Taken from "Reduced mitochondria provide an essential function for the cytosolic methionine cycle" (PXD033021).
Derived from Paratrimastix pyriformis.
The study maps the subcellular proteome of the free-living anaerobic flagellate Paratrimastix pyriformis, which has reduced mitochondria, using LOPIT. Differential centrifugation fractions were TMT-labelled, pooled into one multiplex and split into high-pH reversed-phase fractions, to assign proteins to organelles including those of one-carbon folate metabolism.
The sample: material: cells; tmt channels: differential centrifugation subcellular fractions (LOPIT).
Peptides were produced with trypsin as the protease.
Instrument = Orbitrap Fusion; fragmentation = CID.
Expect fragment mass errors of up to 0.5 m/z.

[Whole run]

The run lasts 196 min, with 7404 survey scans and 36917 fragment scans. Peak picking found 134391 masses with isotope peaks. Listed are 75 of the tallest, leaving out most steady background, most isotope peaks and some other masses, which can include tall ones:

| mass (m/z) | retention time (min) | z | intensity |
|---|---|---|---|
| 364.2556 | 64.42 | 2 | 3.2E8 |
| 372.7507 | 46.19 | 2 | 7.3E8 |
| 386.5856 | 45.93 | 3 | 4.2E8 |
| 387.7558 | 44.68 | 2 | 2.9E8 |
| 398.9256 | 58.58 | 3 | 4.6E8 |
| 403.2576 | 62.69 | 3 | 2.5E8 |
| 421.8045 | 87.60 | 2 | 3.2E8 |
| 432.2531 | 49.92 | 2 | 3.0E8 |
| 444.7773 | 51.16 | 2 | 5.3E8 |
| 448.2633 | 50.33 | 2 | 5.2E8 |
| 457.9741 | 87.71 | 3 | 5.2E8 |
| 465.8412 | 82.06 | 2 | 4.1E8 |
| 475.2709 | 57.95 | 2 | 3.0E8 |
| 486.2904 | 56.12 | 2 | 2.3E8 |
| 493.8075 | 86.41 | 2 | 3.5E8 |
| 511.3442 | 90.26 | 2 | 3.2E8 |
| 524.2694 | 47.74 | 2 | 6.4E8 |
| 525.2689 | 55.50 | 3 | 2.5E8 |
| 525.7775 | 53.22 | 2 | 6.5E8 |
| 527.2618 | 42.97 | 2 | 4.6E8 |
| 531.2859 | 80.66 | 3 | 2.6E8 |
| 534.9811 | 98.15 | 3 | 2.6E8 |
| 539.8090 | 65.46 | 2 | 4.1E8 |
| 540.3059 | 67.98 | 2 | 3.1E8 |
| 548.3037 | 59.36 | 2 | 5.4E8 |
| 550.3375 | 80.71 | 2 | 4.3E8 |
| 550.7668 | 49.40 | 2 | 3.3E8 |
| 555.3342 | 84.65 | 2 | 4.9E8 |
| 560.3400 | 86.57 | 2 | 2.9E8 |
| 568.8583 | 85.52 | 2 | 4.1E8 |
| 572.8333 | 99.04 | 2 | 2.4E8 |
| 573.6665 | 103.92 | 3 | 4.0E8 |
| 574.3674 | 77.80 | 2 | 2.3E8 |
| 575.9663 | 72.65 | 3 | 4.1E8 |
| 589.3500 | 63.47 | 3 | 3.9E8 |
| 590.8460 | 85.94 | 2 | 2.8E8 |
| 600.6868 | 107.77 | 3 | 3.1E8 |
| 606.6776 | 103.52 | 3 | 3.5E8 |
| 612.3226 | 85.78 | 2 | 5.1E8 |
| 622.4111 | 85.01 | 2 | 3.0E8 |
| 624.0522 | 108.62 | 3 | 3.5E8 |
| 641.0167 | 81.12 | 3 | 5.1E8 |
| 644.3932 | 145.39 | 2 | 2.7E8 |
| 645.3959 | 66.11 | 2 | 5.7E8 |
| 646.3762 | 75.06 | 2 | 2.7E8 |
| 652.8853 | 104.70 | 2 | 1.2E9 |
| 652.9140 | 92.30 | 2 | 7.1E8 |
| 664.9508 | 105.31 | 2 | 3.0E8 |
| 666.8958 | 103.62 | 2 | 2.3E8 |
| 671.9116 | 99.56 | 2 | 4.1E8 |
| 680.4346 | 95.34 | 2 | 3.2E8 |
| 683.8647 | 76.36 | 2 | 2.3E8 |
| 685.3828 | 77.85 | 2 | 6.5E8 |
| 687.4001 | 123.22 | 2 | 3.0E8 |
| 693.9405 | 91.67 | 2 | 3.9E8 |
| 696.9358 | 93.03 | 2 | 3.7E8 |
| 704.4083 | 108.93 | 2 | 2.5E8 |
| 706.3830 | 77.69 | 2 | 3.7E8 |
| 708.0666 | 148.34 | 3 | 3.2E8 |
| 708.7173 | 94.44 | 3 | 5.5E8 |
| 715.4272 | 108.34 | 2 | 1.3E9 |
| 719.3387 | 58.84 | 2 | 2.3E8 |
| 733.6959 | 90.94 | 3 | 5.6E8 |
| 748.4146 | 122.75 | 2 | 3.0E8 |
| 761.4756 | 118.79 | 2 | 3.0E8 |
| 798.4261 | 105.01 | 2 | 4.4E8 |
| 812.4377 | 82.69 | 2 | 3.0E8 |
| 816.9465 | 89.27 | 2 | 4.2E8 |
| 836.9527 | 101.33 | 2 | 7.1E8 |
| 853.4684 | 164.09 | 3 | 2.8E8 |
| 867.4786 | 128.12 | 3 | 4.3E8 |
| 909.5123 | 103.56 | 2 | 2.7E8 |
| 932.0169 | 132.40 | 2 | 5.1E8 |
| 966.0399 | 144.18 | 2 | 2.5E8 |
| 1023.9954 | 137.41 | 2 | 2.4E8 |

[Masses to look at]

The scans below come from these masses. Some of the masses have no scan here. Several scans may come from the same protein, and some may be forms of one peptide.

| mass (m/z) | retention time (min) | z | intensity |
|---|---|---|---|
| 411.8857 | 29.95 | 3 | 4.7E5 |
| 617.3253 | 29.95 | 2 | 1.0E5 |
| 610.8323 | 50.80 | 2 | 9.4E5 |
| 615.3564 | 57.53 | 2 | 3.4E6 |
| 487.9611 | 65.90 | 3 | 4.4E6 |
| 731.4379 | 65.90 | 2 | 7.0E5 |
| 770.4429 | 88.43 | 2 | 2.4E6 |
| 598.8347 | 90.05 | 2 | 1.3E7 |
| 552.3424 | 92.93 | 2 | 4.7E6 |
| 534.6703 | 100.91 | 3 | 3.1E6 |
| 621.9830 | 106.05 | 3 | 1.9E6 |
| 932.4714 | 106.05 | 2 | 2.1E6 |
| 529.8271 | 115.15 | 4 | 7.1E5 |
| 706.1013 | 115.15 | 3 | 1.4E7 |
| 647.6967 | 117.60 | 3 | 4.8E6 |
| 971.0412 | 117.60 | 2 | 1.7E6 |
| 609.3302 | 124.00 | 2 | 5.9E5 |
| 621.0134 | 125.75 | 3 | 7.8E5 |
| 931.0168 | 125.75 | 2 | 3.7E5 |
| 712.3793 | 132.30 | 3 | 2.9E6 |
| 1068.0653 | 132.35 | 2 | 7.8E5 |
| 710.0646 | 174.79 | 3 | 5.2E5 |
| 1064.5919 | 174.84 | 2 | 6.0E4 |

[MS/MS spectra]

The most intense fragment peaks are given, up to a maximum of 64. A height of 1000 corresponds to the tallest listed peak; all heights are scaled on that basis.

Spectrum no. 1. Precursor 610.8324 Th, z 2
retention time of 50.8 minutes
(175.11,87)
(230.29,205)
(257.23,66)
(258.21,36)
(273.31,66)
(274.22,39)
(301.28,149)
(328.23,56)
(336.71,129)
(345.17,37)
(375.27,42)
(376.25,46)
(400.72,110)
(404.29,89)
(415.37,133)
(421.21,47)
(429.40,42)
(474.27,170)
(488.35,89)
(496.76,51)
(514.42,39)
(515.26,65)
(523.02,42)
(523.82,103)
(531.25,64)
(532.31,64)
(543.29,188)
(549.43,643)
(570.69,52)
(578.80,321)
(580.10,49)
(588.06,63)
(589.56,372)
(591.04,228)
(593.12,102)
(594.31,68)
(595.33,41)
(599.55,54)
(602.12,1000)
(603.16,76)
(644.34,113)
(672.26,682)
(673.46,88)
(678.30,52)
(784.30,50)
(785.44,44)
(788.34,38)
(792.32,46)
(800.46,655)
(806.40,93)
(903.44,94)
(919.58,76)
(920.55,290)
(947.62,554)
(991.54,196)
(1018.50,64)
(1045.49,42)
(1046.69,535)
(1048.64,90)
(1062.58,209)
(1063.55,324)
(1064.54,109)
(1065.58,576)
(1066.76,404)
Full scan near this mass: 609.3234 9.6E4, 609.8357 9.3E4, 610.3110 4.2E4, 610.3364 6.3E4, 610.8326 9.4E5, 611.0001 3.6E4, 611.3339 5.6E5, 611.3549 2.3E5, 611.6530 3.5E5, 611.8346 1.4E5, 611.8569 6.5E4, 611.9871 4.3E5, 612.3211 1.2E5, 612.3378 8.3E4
ID: [TMT6plex]-ANQEQFVR, 99%
Source protein: Actin-related protein 3 (PAPYR_697, A0ABQ8UU89)
Peak identities: 175.11 [y1], 257.23 [y2-17], 273.31 [a1], 274.22 [y2], 301.28 [b1], 415.37 [b2], 421.21 [y3], 532.31 [y4-17], 543.29 [b3], 549.43 [y4], 602.12 [parent-18^2], 800.46 [b5], 806.40 [y6], 903.44 [y7-17], 919.58 [a6], 920.55 [y7], 947.62 [b6], 1046.69 [b7]

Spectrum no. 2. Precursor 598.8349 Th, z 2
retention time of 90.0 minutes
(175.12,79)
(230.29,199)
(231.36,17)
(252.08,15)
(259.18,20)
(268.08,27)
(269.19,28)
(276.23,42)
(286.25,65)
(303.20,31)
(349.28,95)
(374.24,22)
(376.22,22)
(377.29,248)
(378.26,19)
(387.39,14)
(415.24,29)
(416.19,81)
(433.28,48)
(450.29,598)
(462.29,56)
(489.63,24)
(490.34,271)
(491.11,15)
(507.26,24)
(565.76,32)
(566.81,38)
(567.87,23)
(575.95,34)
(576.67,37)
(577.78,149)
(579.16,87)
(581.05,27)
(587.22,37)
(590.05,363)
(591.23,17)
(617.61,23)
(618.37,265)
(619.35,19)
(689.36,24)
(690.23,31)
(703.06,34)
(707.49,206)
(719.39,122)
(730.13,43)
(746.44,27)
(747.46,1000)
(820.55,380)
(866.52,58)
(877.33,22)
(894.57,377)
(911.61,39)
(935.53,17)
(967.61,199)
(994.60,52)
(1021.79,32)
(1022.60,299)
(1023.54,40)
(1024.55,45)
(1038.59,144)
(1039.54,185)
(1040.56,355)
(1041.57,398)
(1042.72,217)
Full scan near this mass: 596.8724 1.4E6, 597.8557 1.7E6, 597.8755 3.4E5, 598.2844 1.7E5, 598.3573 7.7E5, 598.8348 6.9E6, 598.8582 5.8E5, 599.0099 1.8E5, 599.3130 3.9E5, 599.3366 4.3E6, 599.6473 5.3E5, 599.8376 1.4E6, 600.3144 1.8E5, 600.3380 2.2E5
ID: [TMT6plex]-FIQEFQR, 99%
Source protein: Actin-related protein 3 (PAPYR_697, A0ABQ8UU89)
Peak identities: 175.12 [y1], 286.25 [y2-17], 303.20 [y2], 349.28 [a1], 377.29 [b1], 378.26 [b1 M+1], 433.28 [y3-17], 450.29 [y3], 462.29 [a2], 490.34 [b2], 579.16 [y4], 590.05 [parent-18^2], 618.37 [b3], 619.35 [b3 M+1], 689.36 [y5-18], 707.49 [y5], 719.39 [a4], 747.46 [b4], 820.55 [y6], 866.52 [a5], 894.57 [b5], 994.60 [a6], 1022.60 [b6], 1023.54 [b6 M+1]

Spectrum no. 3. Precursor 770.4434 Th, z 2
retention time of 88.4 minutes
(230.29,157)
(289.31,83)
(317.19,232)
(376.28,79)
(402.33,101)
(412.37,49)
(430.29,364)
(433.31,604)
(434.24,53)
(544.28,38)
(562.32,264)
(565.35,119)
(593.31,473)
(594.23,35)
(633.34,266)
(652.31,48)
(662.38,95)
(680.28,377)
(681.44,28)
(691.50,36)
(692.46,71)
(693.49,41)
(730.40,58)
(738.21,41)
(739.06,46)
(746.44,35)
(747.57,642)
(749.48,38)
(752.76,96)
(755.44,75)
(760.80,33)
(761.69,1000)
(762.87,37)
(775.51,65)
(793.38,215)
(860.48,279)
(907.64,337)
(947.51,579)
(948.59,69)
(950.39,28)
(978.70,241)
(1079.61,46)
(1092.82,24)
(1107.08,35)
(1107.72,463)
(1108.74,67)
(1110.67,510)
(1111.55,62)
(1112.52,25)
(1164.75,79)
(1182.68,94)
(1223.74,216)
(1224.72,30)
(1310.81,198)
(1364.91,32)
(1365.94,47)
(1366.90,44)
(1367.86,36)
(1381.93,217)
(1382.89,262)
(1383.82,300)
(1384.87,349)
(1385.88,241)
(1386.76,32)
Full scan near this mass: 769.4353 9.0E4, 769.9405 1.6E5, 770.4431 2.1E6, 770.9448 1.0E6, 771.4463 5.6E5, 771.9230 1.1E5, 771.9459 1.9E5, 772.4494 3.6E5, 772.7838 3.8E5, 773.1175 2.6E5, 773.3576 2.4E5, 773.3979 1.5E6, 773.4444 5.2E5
ID: [TMT6plex]-SLYSLNAEGK[TMT6plex], 99%
Source protein: Flavin reductase family protein (PAPYR_2891, A0ABQ8UPC1)
Peak identities: 289.31 [a1], 317.19 [b1], 376.28 [y1], 402.33 [a2], 412.37 [b2-18], 430.29 [b2], 433.31 [y2], 434.24 [y2 M+1], 544.28 [y3-18], 562.32 [y3], 565.35 [a3], 593.31 [b3], 594.23 [b3 M+1], 633.34 [y4], 652.31 [a4], 662.38 [b4-18], 680.28 [b4], 681.44 [b4 M+1], 730.40 [y5-17], 747.57 [y5], 761.69 [parent-18^2], 775.51 [b5-18], 793.38 [b5], 860.48 [y6], 907.64 [b6], 947.51 [y7], 948.59 [y7 M+1], 978.70 [b7], 1079.61 [a8], 1107.72 [b8], 1108.74 [b8 M+1], 1110.67 [y8], 1111.55 [y8 M+1], 1164.75 [b9], 1223.74 [y9], 1224.72 [y9 M+1]

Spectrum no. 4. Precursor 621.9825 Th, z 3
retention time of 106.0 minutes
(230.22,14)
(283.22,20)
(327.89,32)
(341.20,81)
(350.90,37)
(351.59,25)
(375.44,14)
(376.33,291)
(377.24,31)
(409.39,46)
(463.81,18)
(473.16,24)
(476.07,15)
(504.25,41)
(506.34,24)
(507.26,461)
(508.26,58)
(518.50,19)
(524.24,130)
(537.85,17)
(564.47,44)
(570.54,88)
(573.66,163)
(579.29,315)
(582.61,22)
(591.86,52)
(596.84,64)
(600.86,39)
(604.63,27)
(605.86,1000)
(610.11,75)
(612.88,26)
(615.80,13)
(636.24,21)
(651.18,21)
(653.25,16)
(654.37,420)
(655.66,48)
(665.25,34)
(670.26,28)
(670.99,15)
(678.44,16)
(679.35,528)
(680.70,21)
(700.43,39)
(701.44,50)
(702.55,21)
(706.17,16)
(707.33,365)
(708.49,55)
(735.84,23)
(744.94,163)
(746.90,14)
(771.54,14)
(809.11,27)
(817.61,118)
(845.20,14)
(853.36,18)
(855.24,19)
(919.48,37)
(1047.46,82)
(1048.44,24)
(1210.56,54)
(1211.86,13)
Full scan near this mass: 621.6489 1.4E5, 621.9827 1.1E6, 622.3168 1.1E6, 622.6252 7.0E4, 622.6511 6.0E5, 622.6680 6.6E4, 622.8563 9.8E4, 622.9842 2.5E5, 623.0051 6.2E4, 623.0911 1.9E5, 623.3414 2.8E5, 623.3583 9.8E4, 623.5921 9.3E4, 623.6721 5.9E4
ID: [TMT6plex]-YDAQPDQYFMK[TMT6plex], 99%
Source protein: Actin-related protein 3 (PAPYR_697, A0ABQ8UU89)
Peak identities: 327.89 [y3^2], 376.33 [y1], 377.24 [y1 M+1], 409.39 [y4^2], 473.16 [y5^2], 507.26 [y2], 508.26 [b2], 524.24 [b7^2], 570.54 [y7-18^2], 579.29 [b3 or y7^2], 596.84 [b8-18^2], 605.86 [b8^2], 654.37 [y3], 707.33 [b4], 708.49 [b4 M+1], 744.94 [b10^2], 817.61 [y4], 919.48 [b6], 1047.46 [b7], 1048.44 [b7 M+1], 1210.56 [b8]

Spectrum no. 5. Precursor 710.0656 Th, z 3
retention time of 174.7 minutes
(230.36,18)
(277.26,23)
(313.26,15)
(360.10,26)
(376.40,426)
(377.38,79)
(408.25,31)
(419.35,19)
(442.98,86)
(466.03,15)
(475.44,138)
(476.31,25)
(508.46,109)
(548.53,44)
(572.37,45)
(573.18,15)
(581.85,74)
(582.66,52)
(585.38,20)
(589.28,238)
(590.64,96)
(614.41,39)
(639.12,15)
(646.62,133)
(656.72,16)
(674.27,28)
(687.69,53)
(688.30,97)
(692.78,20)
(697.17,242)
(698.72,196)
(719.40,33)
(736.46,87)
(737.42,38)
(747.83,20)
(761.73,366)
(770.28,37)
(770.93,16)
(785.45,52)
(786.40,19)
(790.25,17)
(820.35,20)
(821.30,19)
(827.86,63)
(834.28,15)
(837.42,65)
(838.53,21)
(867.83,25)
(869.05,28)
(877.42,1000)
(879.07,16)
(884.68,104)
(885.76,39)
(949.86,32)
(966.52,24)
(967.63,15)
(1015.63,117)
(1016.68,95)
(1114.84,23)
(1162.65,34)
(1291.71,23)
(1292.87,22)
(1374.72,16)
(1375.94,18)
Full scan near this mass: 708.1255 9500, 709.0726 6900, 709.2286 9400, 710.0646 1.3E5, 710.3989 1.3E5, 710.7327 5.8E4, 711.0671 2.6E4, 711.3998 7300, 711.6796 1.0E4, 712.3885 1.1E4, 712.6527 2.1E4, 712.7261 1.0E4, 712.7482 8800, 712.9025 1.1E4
ID: [TMT6plex]-ELLAEVMFETFNVK[TMT6plex], 99%
Source protein: Actin-related protein 3 (PAPYR_697, A0ABQ8UU89)
Peak identities: 376.40 [y1], 377.38 [y1 M+1], 442.98 [b6^2], 475.44 [y2], 476.31 [y2 M+1], 508.46 [b7^2], 548.53 [y7-18^2], 572.37 [y3-17], 573.18 [y3-17 M+1], 581.85 [b8^2], 585.38 [b3], 589.28 [y3], 646.62 [b9^2], 688.30 [b10-18^2 or b10-17^2], 697.17 [b10^2], 719.40 [y4-17], 736.46 [y4], 737.42 [y4 M+1], 761.73 [b11-18^2], 785.45 [b5], 786.40 [b5 M+1], 837.42 [y5], 838.53 [y5 M+1], 877.42 [b13^2], 884.68 [b6], 966.52 [y6], 967.63 [y6 M+1], 1015.63 [b7], 1016.68 [b7 M+1], 1162.65 [b8], 1291.71 [b9], 1292.87 [b9 M+1]

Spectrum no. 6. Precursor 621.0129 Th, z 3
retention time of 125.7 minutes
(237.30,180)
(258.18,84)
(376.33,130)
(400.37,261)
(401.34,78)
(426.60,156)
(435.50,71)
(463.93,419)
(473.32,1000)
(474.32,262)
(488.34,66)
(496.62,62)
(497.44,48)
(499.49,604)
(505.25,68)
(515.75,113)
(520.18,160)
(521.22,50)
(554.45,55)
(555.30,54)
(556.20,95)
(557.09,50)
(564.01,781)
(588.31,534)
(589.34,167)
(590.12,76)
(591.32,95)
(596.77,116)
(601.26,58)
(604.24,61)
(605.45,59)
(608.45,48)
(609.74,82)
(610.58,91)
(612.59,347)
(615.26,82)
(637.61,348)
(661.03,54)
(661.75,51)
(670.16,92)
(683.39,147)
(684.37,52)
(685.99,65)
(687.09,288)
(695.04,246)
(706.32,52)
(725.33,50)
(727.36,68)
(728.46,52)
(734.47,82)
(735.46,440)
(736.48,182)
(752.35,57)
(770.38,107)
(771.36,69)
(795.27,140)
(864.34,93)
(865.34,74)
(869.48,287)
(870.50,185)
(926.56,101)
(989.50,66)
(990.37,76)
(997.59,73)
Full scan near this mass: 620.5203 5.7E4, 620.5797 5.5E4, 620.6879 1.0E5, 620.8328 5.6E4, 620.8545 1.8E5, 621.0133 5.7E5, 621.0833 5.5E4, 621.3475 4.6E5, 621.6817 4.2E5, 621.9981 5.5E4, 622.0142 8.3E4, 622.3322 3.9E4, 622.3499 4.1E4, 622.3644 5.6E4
ID: [TMT6plex]-AVPWSVGAEFDPK[TMT6plex], 99%
Source protein: Flavin reductase family protein (PAPYR_2891, A0ABQ8UPC1)
Peak identities: 237.30 [y2^2], 376.33 [y1], 400.37 [b2], 401.34 [b2 M+1], 463.93 [b7^2], 473.32 [y2], 474.32 [y2 M+1], 499.49 [b8^2], 564.01 [b9^2], 588.31 [y3], 589.34 [y3 M+1], 615.26 [parent-18^3], 637.61 [b10^2], 683.39 [b4], 684.37 [b4 M+1], 695.04 [b11^2], 734.47 [b12-18^2], 735.46 [y4], 736.48 [y4 M+1], 752.35 [b5-18], 770.38 [b5], 771.36 [b5 M+1], 864.34 [y5], 869.48 [b6], 870.50 [b6 M+1], 926.56 [b7], 997.59 [b8]

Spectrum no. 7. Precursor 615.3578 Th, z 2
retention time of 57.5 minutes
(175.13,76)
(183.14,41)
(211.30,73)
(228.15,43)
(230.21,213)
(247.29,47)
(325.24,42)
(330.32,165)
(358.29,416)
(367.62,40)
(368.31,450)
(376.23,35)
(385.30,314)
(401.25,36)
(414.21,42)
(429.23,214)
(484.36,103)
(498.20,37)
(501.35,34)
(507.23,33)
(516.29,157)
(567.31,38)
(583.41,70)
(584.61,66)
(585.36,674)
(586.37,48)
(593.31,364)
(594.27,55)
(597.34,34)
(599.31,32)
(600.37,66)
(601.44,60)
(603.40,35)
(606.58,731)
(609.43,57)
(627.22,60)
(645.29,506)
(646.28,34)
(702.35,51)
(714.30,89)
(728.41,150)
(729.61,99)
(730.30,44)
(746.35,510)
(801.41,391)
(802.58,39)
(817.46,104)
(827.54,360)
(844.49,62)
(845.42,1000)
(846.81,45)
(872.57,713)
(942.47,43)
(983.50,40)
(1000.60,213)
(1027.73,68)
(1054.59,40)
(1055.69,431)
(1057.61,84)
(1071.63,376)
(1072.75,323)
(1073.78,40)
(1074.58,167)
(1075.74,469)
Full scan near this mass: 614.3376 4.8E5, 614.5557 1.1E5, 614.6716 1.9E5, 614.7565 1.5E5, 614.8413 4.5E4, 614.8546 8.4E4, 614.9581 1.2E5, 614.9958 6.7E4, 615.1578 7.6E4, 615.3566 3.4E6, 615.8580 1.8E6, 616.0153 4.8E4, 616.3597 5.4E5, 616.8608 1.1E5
ID: [TMT6plex]-QASETVPLR, 99%
Source protein: GPR1/FUN34/yaaH family protein (PAPYR_6476, A0ABQ8UF80)
Peak identities: 175.13 [y1], 330.32 [a1], 358.29 [b1], 385.30 [y3], 429.23 [b2], 484.36 [y4], 498.20 [b3-18], 516.29 [b3], 567.31 [y5-18], 585.36 [y5], 586.37 [y5 M+1], 606.58 [parent-18^2], 645.29 [b4], 646.28 [b4 M+1], 714.30 [y6], 728.41 [b5-18], 746.35 [b5], 801.41 [y7], 802.58 [y7 M+1], 817.46 [a6], 845.42 [b6], 872.57 [y8], 942.47 [b7], 1055.69 [b8]

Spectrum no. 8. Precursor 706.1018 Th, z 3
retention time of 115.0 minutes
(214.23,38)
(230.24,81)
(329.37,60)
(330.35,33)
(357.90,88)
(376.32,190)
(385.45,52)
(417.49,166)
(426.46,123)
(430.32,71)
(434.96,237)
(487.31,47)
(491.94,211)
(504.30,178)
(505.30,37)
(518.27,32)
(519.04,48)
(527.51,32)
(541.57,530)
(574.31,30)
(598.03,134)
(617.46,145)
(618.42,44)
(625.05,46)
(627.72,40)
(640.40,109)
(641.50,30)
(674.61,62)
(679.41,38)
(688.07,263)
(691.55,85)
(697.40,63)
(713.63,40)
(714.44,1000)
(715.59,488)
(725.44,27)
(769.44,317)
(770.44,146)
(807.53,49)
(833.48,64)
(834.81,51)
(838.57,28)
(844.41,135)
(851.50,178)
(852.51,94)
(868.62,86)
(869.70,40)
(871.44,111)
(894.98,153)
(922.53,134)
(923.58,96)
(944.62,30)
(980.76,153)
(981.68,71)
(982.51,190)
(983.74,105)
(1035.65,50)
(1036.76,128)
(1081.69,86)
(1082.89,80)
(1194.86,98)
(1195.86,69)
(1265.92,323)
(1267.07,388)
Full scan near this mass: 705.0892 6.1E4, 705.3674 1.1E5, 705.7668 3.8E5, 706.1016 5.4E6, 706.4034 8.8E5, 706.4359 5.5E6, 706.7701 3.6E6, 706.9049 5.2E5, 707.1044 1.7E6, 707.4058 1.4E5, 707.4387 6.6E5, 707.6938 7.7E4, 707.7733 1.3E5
ID: [TMT6plex]-VTPIEVNVLAHPLQK[TMT6plex], 99%
Source protein: Actin-related protein 3 (PAPYR_697, A0ABQ8UU89)
Peak identities: 357.90 [y4^2], 376.32 [y1], 426.46 [y5^2], 430.32 [b2], 434.96 [b6^2], 487.31 [y2-17], 491.94 [b7^2], 504.30 [y2], 505.30 [y2 M+1], 518.27 [y7^2], 541.57 [b8^2], 598.03 [b9^2], 617.46 [y3], 618.42 [y3 M+1], 640.40 [b4], 641.50 [b4 M+1], 674.61 [y10^2], 697.40 [y4-17], 714.44 [y4], 715.59 [y4 M+1], 769.44 [b5], 770.44 [b5 M+1], 833.48 [y5-18], 844.41 [y13^2], 851.50 [y5], 852.51 [y5 M+1], 868.62 [b6], 869.70 [b6 M+1], 871.44 [b14^2], 894.98 [y14^2], 922.53 [y6], 923.58 [y6 M+1], 982.51 [b7], 1035.65 [y7], 1081.69 [b8], 1265.92 [b10]

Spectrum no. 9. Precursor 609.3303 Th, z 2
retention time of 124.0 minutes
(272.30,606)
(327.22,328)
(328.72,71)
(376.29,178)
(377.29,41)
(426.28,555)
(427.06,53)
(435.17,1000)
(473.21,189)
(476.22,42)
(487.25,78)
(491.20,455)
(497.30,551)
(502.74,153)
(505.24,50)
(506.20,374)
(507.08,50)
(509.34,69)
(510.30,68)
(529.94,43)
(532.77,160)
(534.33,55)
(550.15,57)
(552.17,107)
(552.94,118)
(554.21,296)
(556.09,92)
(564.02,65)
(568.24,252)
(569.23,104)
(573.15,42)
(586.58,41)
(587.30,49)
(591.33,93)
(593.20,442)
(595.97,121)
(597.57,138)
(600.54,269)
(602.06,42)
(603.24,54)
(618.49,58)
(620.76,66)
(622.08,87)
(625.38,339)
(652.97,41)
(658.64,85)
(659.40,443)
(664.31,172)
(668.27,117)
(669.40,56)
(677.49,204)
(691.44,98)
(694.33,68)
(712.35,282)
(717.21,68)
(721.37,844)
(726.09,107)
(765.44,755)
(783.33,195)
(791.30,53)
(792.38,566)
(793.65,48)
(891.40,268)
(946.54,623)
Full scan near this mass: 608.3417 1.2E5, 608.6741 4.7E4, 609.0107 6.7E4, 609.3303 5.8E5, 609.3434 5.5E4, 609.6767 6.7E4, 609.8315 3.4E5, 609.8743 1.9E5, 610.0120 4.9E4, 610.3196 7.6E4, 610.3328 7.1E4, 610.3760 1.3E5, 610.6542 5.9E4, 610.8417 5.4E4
ID: no confident match

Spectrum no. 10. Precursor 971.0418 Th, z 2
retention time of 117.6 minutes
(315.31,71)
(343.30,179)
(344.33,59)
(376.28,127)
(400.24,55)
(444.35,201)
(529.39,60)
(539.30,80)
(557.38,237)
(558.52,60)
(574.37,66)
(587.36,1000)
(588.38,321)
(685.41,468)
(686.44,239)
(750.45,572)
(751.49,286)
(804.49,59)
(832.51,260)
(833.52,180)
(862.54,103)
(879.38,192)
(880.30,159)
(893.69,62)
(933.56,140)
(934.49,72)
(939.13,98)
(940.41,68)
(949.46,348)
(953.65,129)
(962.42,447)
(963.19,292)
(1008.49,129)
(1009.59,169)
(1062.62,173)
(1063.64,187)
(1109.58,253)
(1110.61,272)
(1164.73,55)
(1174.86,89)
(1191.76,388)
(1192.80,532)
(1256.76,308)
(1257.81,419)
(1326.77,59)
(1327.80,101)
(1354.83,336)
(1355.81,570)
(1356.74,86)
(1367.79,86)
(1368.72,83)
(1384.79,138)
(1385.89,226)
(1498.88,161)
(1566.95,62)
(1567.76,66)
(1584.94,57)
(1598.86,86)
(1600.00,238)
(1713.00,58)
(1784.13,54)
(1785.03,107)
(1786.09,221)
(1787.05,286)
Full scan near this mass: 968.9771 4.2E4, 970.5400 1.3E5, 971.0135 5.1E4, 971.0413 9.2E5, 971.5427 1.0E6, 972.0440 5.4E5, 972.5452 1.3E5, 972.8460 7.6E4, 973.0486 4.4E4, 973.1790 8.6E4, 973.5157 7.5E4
ID: [TMT6plex]-LTLQFTEEYPNK[TMT6plex], 99%
Source protein: Ubiquitin-conjugating enzyme E2 2 (PAPYR_9602, A0ABQ8U804)
Peak identities: 315.31 [a1], 343.30 [b1], 376.28 [y1], 444.35 [b2], 529.39 [a3], 539.30 [b3-18], 557.38 [b3], 558.52 [b3 M+1], 587.36 [y3], 588.38 [y3 M+1], 685.41 [b4], 686.44 [b4 M+1], 750.45 [y4], 751.49 [y4 M+1], 804.49 [a5], 832.51 [b5], 833.52 [b5 M+1], 862.54 [y5-17], 879.38 [y5], 933.56 [b6], 934.49 [b6 M+1], 962.42 [parent-18^2], 1008.49 [y6], 1062.62 [b7], 1109.58 [y7], 1191.76 [b8], 1256.76 [y8], 1326.77 [a9], 1354.83 [b9], 1384.79 [y9], 1598.86 [y11]

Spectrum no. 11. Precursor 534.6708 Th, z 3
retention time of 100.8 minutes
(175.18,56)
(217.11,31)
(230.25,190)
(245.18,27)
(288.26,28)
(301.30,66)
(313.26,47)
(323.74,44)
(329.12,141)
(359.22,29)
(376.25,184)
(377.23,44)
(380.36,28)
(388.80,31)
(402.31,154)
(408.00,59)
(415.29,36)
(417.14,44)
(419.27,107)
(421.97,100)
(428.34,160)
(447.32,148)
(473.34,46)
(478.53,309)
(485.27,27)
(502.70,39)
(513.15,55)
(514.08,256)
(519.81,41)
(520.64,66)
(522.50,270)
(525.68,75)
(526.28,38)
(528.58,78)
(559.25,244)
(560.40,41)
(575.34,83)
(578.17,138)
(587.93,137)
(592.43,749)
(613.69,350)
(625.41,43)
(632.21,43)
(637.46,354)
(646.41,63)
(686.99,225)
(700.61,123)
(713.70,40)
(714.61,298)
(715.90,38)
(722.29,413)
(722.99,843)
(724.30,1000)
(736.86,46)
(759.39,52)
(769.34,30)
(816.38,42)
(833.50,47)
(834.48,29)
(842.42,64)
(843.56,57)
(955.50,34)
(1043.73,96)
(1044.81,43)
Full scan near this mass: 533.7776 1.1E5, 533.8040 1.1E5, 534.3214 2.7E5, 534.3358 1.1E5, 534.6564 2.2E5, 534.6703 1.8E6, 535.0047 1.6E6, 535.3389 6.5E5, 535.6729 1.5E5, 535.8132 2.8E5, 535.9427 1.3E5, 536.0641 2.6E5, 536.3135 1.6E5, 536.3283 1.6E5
ID: [TMT6plex]-VVMPLGK[TMT6plex]PFR, 99%
Source protein: GPR1/FUN34/yaaH family protein (PAPYR_6476, A0ABQ8UF80)
Peak identities: 175.18 [y1], 301.30 [a1], 376.25 [b5-18^2], 388.80 [y4^2], 402.31 [y3-17], 419.27 [y3], 428.34 [b2], 522.50 [y7^2], 559.25 [b3], 560.40 [b3 M+1], 587.93 [y8^2], 592.43 [b7^2], 637.46 [y9^2], 714.61 [b9^2], 833.50 [y5], 834.48 [y5 M+1], 1043.73 [y7], 1044.81 [y7 M+1]

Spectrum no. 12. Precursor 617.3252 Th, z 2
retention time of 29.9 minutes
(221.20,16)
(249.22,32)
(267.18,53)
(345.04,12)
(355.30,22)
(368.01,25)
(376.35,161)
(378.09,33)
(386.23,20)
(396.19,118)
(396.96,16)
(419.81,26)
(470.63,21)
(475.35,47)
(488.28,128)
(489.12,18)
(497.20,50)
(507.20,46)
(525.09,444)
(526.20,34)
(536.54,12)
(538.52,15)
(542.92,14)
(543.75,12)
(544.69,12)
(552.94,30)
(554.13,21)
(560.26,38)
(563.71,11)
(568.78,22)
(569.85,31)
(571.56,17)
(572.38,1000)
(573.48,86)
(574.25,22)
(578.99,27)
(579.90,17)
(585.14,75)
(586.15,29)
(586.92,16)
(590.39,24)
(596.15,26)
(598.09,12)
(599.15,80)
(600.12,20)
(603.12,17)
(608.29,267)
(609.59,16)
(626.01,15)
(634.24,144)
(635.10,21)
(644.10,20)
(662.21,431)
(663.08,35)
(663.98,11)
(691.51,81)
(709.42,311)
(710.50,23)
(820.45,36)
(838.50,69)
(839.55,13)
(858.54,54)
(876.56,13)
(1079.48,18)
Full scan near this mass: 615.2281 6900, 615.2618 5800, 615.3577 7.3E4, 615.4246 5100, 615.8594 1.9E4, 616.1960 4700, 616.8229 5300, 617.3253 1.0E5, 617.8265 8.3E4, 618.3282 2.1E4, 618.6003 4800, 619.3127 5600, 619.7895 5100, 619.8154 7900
ID: [Acetyl]-SEHEHPVK[TMT6plex], 99%
Source protein: GPR1/FUN34/yaaH family protein (PAPYR_6476, A0ABQ8UF80)
Peak identities: 355.30 [y4^2], 376.35 [y1], 378.09 [b3-18], 396.19 [b3], 419.81 [y5^2], 475.35 [y2], 488.28 [y6^2], 497.20 [a4], 507.20 [b4-18], 525.09 [b4], 526.20 [b4 M+1], 552.94 [y7^2], 572.38 [y3], 573.48 [y3 M+1], 608.29 [parent-18^2], 634.24 [a5], 662.21 [b5], 663.08 [b5 M+1], 691.51 [y4-18], 709.42 [y4], 710.50 [y4 M+1], 820.45 [y5-18], 838.50 [y5], 839.55 [y5 M+1]

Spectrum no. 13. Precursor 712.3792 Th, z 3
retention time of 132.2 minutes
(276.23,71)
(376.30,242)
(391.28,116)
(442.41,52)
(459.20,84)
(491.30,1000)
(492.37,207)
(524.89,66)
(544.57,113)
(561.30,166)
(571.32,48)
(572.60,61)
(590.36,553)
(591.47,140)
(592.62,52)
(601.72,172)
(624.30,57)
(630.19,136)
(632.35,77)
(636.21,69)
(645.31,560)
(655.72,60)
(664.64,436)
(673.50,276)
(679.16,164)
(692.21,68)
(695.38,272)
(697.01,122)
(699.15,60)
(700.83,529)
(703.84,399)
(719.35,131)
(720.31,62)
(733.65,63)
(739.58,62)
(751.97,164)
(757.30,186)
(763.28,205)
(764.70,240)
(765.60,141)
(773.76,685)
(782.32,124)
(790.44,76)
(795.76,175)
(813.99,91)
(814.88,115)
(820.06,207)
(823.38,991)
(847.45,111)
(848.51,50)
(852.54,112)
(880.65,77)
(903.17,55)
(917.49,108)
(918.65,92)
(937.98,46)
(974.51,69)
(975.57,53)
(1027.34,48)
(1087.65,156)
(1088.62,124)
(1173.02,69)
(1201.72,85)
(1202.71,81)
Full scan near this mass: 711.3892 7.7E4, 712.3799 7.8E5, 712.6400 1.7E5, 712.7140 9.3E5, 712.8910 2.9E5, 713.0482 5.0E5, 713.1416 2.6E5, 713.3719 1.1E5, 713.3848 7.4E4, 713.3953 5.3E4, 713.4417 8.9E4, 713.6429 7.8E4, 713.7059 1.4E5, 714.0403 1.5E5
ID: [TMT6plex]-LLDWC[Carbamidomethyl]GLNSGAEVDK[TMT6plex], 99%
Source protein: Flavin reductase family protein (PAPYR_2891, A0ABQ8UPC1)
Peak identities: 376.30 [y1], 491.30 [y2], 492.37 [y2 M+1], 524.89 [y8^2], 544.57 [b7^2], 571.32 [b3], 590.36 [y3], 591.47 [y3 M+1], 645.31 [b9^2], 664.64 [b10-18^2], 673.50 [b10^2], 719.35 [y4], 720.31 [y4 M+1], 757.30 [b4], 773.76 [b12^2], 790.44 [y5], 813.99 [b13-18^2], 823.38 [b13^2], 847.45 [y6], 848.51 [y6 M+1], 880.65 [b14^2], 917.49 [b5], 974.51 [b6], 975.57 [b6 M+1], 1087.65 [b7], 1088.62 [b7 M+1], 1201.72 [b8 or y10-17]

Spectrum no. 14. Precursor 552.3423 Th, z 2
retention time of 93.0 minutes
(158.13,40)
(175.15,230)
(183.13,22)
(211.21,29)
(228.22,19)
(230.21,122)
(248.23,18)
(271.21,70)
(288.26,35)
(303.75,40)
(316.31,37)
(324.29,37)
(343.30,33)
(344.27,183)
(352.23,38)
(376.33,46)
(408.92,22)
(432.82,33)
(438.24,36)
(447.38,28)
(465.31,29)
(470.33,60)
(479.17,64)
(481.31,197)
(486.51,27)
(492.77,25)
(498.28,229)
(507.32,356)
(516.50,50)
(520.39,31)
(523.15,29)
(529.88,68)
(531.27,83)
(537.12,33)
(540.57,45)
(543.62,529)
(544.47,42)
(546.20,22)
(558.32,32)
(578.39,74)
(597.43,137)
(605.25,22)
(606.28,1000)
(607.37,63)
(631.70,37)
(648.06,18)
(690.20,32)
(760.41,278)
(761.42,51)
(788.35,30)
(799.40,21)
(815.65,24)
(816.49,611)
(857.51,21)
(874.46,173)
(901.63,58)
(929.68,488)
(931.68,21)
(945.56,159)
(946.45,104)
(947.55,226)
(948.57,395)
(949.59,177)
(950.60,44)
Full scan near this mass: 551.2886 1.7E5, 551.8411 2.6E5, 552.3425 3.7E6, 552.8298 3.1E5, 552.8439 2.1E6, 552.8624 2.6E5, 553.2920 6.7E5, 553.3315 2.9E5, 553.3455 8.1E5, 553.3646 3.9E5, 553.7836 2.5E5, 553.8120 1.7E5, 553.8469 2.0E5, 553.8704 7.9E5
ID: [TMT6plex]-NYVPLLR, 99%
Source protein: WD40 repeat protein (PAPYR_5930, A0ABQ8UIX0)
Peak identities: 158.13 [y1-17], 175.15 [y1], 271.21 [y2-17], 288.26 [y2], 316.31 [a1], 344.27 [b1], 481.31 [y4-17], 498.28 [y4], 507.32 [b2], 543.62 [parent-18^2], 578.39 [a3], 597.43 [y5], 606.28 [b3], 607.37 [b3 M+1], 760.41 [y6], 761.42 [y6 M+1], 799.40 [b5-17], 816.49 [b5], 901.63 [a6], 929.68 [b6]

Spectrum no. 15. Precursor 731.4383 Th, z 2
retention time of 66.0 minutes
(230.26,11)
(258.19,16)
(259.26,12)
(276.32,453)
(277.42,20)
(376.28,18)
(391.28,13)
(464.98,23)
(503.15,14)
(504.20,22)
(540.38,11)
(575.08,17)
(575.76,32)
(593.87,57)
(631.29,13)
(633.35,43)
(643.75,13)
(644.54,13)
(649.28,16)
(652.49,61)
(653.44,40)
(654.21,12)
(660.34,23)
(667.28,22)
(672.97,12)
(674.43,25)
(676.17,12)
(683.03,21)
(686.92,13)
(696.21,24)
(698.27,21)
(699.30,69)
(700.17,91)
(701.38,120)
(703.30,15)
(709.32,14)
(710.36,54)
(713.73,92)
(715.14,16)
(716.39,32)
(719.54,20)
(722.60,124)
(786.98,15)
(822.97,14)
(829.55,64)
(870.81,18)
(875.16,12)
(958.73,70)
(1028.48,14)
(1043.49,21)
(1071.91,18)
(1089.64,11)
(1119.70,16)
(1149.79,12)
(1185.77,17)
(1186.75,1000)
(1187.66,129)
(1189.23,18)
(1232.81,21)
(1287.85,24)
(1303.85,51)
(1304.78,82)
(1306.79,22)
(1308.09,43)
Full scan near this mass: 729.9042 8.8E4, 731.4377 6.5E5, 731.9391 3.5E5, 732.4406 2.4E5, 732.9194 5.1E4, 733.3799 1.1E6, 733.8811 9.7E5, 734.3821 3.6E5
ID: [TMT6plex]-LK[TMT6plex]EELDTR, 99%
Source protein: Kinesin-related protein 1 (PAPYR_4179, A0ABQ8UPZ6)
Peak identities: 276.32 [y2], 504.20 [y4], 633.35 [y5], 722.60 [parent-18^2], 829.55 [b3], 958.73 [b4], 1186.75 [b6], 1187.66 [b6 M+1], 1287.85 [b7]

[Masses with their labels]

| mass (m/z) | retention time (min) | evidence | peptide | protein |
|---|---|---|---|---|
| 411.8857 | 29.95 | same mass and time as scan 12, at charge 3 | [Acetyl]-SEHEHPVK[TMT6plex] | GPR1/FUN34/yaaH family protein (A0ABQ8UF80) |
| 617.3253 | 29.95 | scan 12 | [Acetyl]-SEHEHPVK[TMT6plex] | GPR1/FUN34/yaaH family protein (A0ABQ8UF80) |
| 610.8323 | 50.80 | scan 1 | [TMT6plex]-ANQEQFVR | Actin-related protein 3 (A0ABQ8UU89) |
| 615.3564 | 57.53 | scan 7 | [TMT6plex]-QASETVPLR | GPR1/FUN34/yaaH family protein (A0ABQ8UF80) |
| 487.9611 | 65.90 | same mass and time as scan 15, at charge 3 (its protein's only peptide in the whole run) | [TMT6plex]-LK[TMT6plex]EELDTR | Kinesin-related protein 1 (A0ABQ8UPZ6) (rests on one peptide) |
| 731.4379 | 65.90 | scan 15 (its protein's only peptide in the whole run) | [TMT6plex]-LK[TMT6plex]EELDTR | Kinesin-related protein 1 (A0ABQ8UPZ6) (rests on one peptide) |
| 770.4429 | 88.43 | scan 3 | [TMT6plex]-SLYSLNAEGK[TMT6plex] | Flavin reductase family protein (A0ABQ8UPC1) |
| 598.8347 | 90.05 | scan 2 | [TMT6plex]-FIQEFQR | Actin-related protein 3 (A0ABQ8UU89) |
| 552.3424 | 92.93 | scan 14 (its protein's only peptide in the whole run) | [TMT6plex]-NYVPLLR | WD40 repeat protein (A0ABQ8UIX0) (rests on one peptide) |
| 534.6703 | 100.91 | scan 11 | [TMT6plex]-VVMPLGK[TMT6plex]PFR | GPR1/FUN34/yaaH family protein (A0ABQ8UF80) |
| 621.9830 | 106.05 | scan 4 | [TMT6plex]-YDAQPDQYFMK[TMT6plex] | Actin-related protein 3 (A0ABQ8UU89) |
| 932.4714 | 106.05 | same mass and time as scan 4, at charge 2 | [TMT6plex]-YDAQPDQYFMK[TMT6plex] | Actin-related protein 3 (A0ABQ8UU89) |
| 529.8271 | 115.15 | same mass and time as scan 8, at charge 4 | [TMT6plex]-VTPIEVNVLAHPLQK[TMT6plex] | Actin-related protein 3 (A0ABQ8UU89) |
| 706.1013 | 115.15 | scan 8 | [TMT6plex]-VTPIEVNVLAHPLQK[TMT6plex] | Actin-related protein 3 (A0ABQ8UU89) |
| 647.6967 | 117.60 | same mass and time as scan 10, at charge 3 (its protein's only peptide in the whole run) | [TMT6plex]-LTLQFTEEYPNK[TMT6plex] | Ubiquitin-conjugating enzyme E2 2 (A0ABQ8U804) (rests on one peptide) |
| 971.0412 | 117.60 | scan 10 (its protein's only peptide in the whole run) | [TMT6plex]-LTLQFTEEYPNK[TMT6plex] | Ubiquitin-conjugating enzyme E2 2 (A0ABQ8U804) (rests on one peptide) |
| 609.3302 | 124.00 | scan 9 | not assigned | - |
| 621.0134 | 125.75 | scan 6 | [TMT6plex]-AVPWSVGAEFDPK[TMT6plex] | Flavin reductase family protein (A0ABQ8UPC1) |
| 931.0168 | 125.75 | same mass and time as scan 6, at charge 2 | [TMT6plex]-AVPWSVGAEFDPK[TMT6plex] | Flavin reductase family protein (A0ABQ8UPC1) |
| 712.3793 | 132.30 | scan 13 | [TMT6plex]-LLDWC[Carbamidomethyl]GLNSGAEVDK[TMT6plex] | Flavin reductase family protein (A0ABQ8UPC1) |
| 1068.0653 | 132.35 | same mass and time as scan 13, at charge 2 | [TMT6plex]-LLDWC[Carbamidomethyl]GLNSGAEVDK[TMT6plex] | Flavin reductase family protein (A0ABQ8UPC1) |
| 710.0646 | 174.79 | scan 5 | [TMT6plex]-ELLAEVMFETFNVK[TMT6plex] | Actin-related protein 3 (A0ABQ8UU89) |
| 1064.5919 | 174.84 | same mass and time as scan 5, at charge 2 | [TMT6plex]-ELLAEVMFETFNVK[TMT6plex] | Actin-related protein 3 (A0ABQ8UU89) |

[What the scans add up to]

- Scans 1, 2, 4, 5 and 8: 5 peptides of Actin-related protein 3 (PAPYR_697, A0ABQ8UU89). These scans cover residues 121-134, 200-206, 243-253, 356-370 and 381-388 of its 414 residues.
- Scans 3, 6 and 13: 3 peptides of Flavin reductase family protein (PAPYR_2891, A0ABQ8UPC1). These scans cover residues 81-95, 183-195 and 227-236 of its 267 residues.
- Scans 7, 11 and 12: 3 peptides of GPR1/FUN34/yaaH family protein (PAPYR_6476, A0ABQ8UF80). These scans cover residues 2-9, 190-199 and 235-243 of its 274 residues.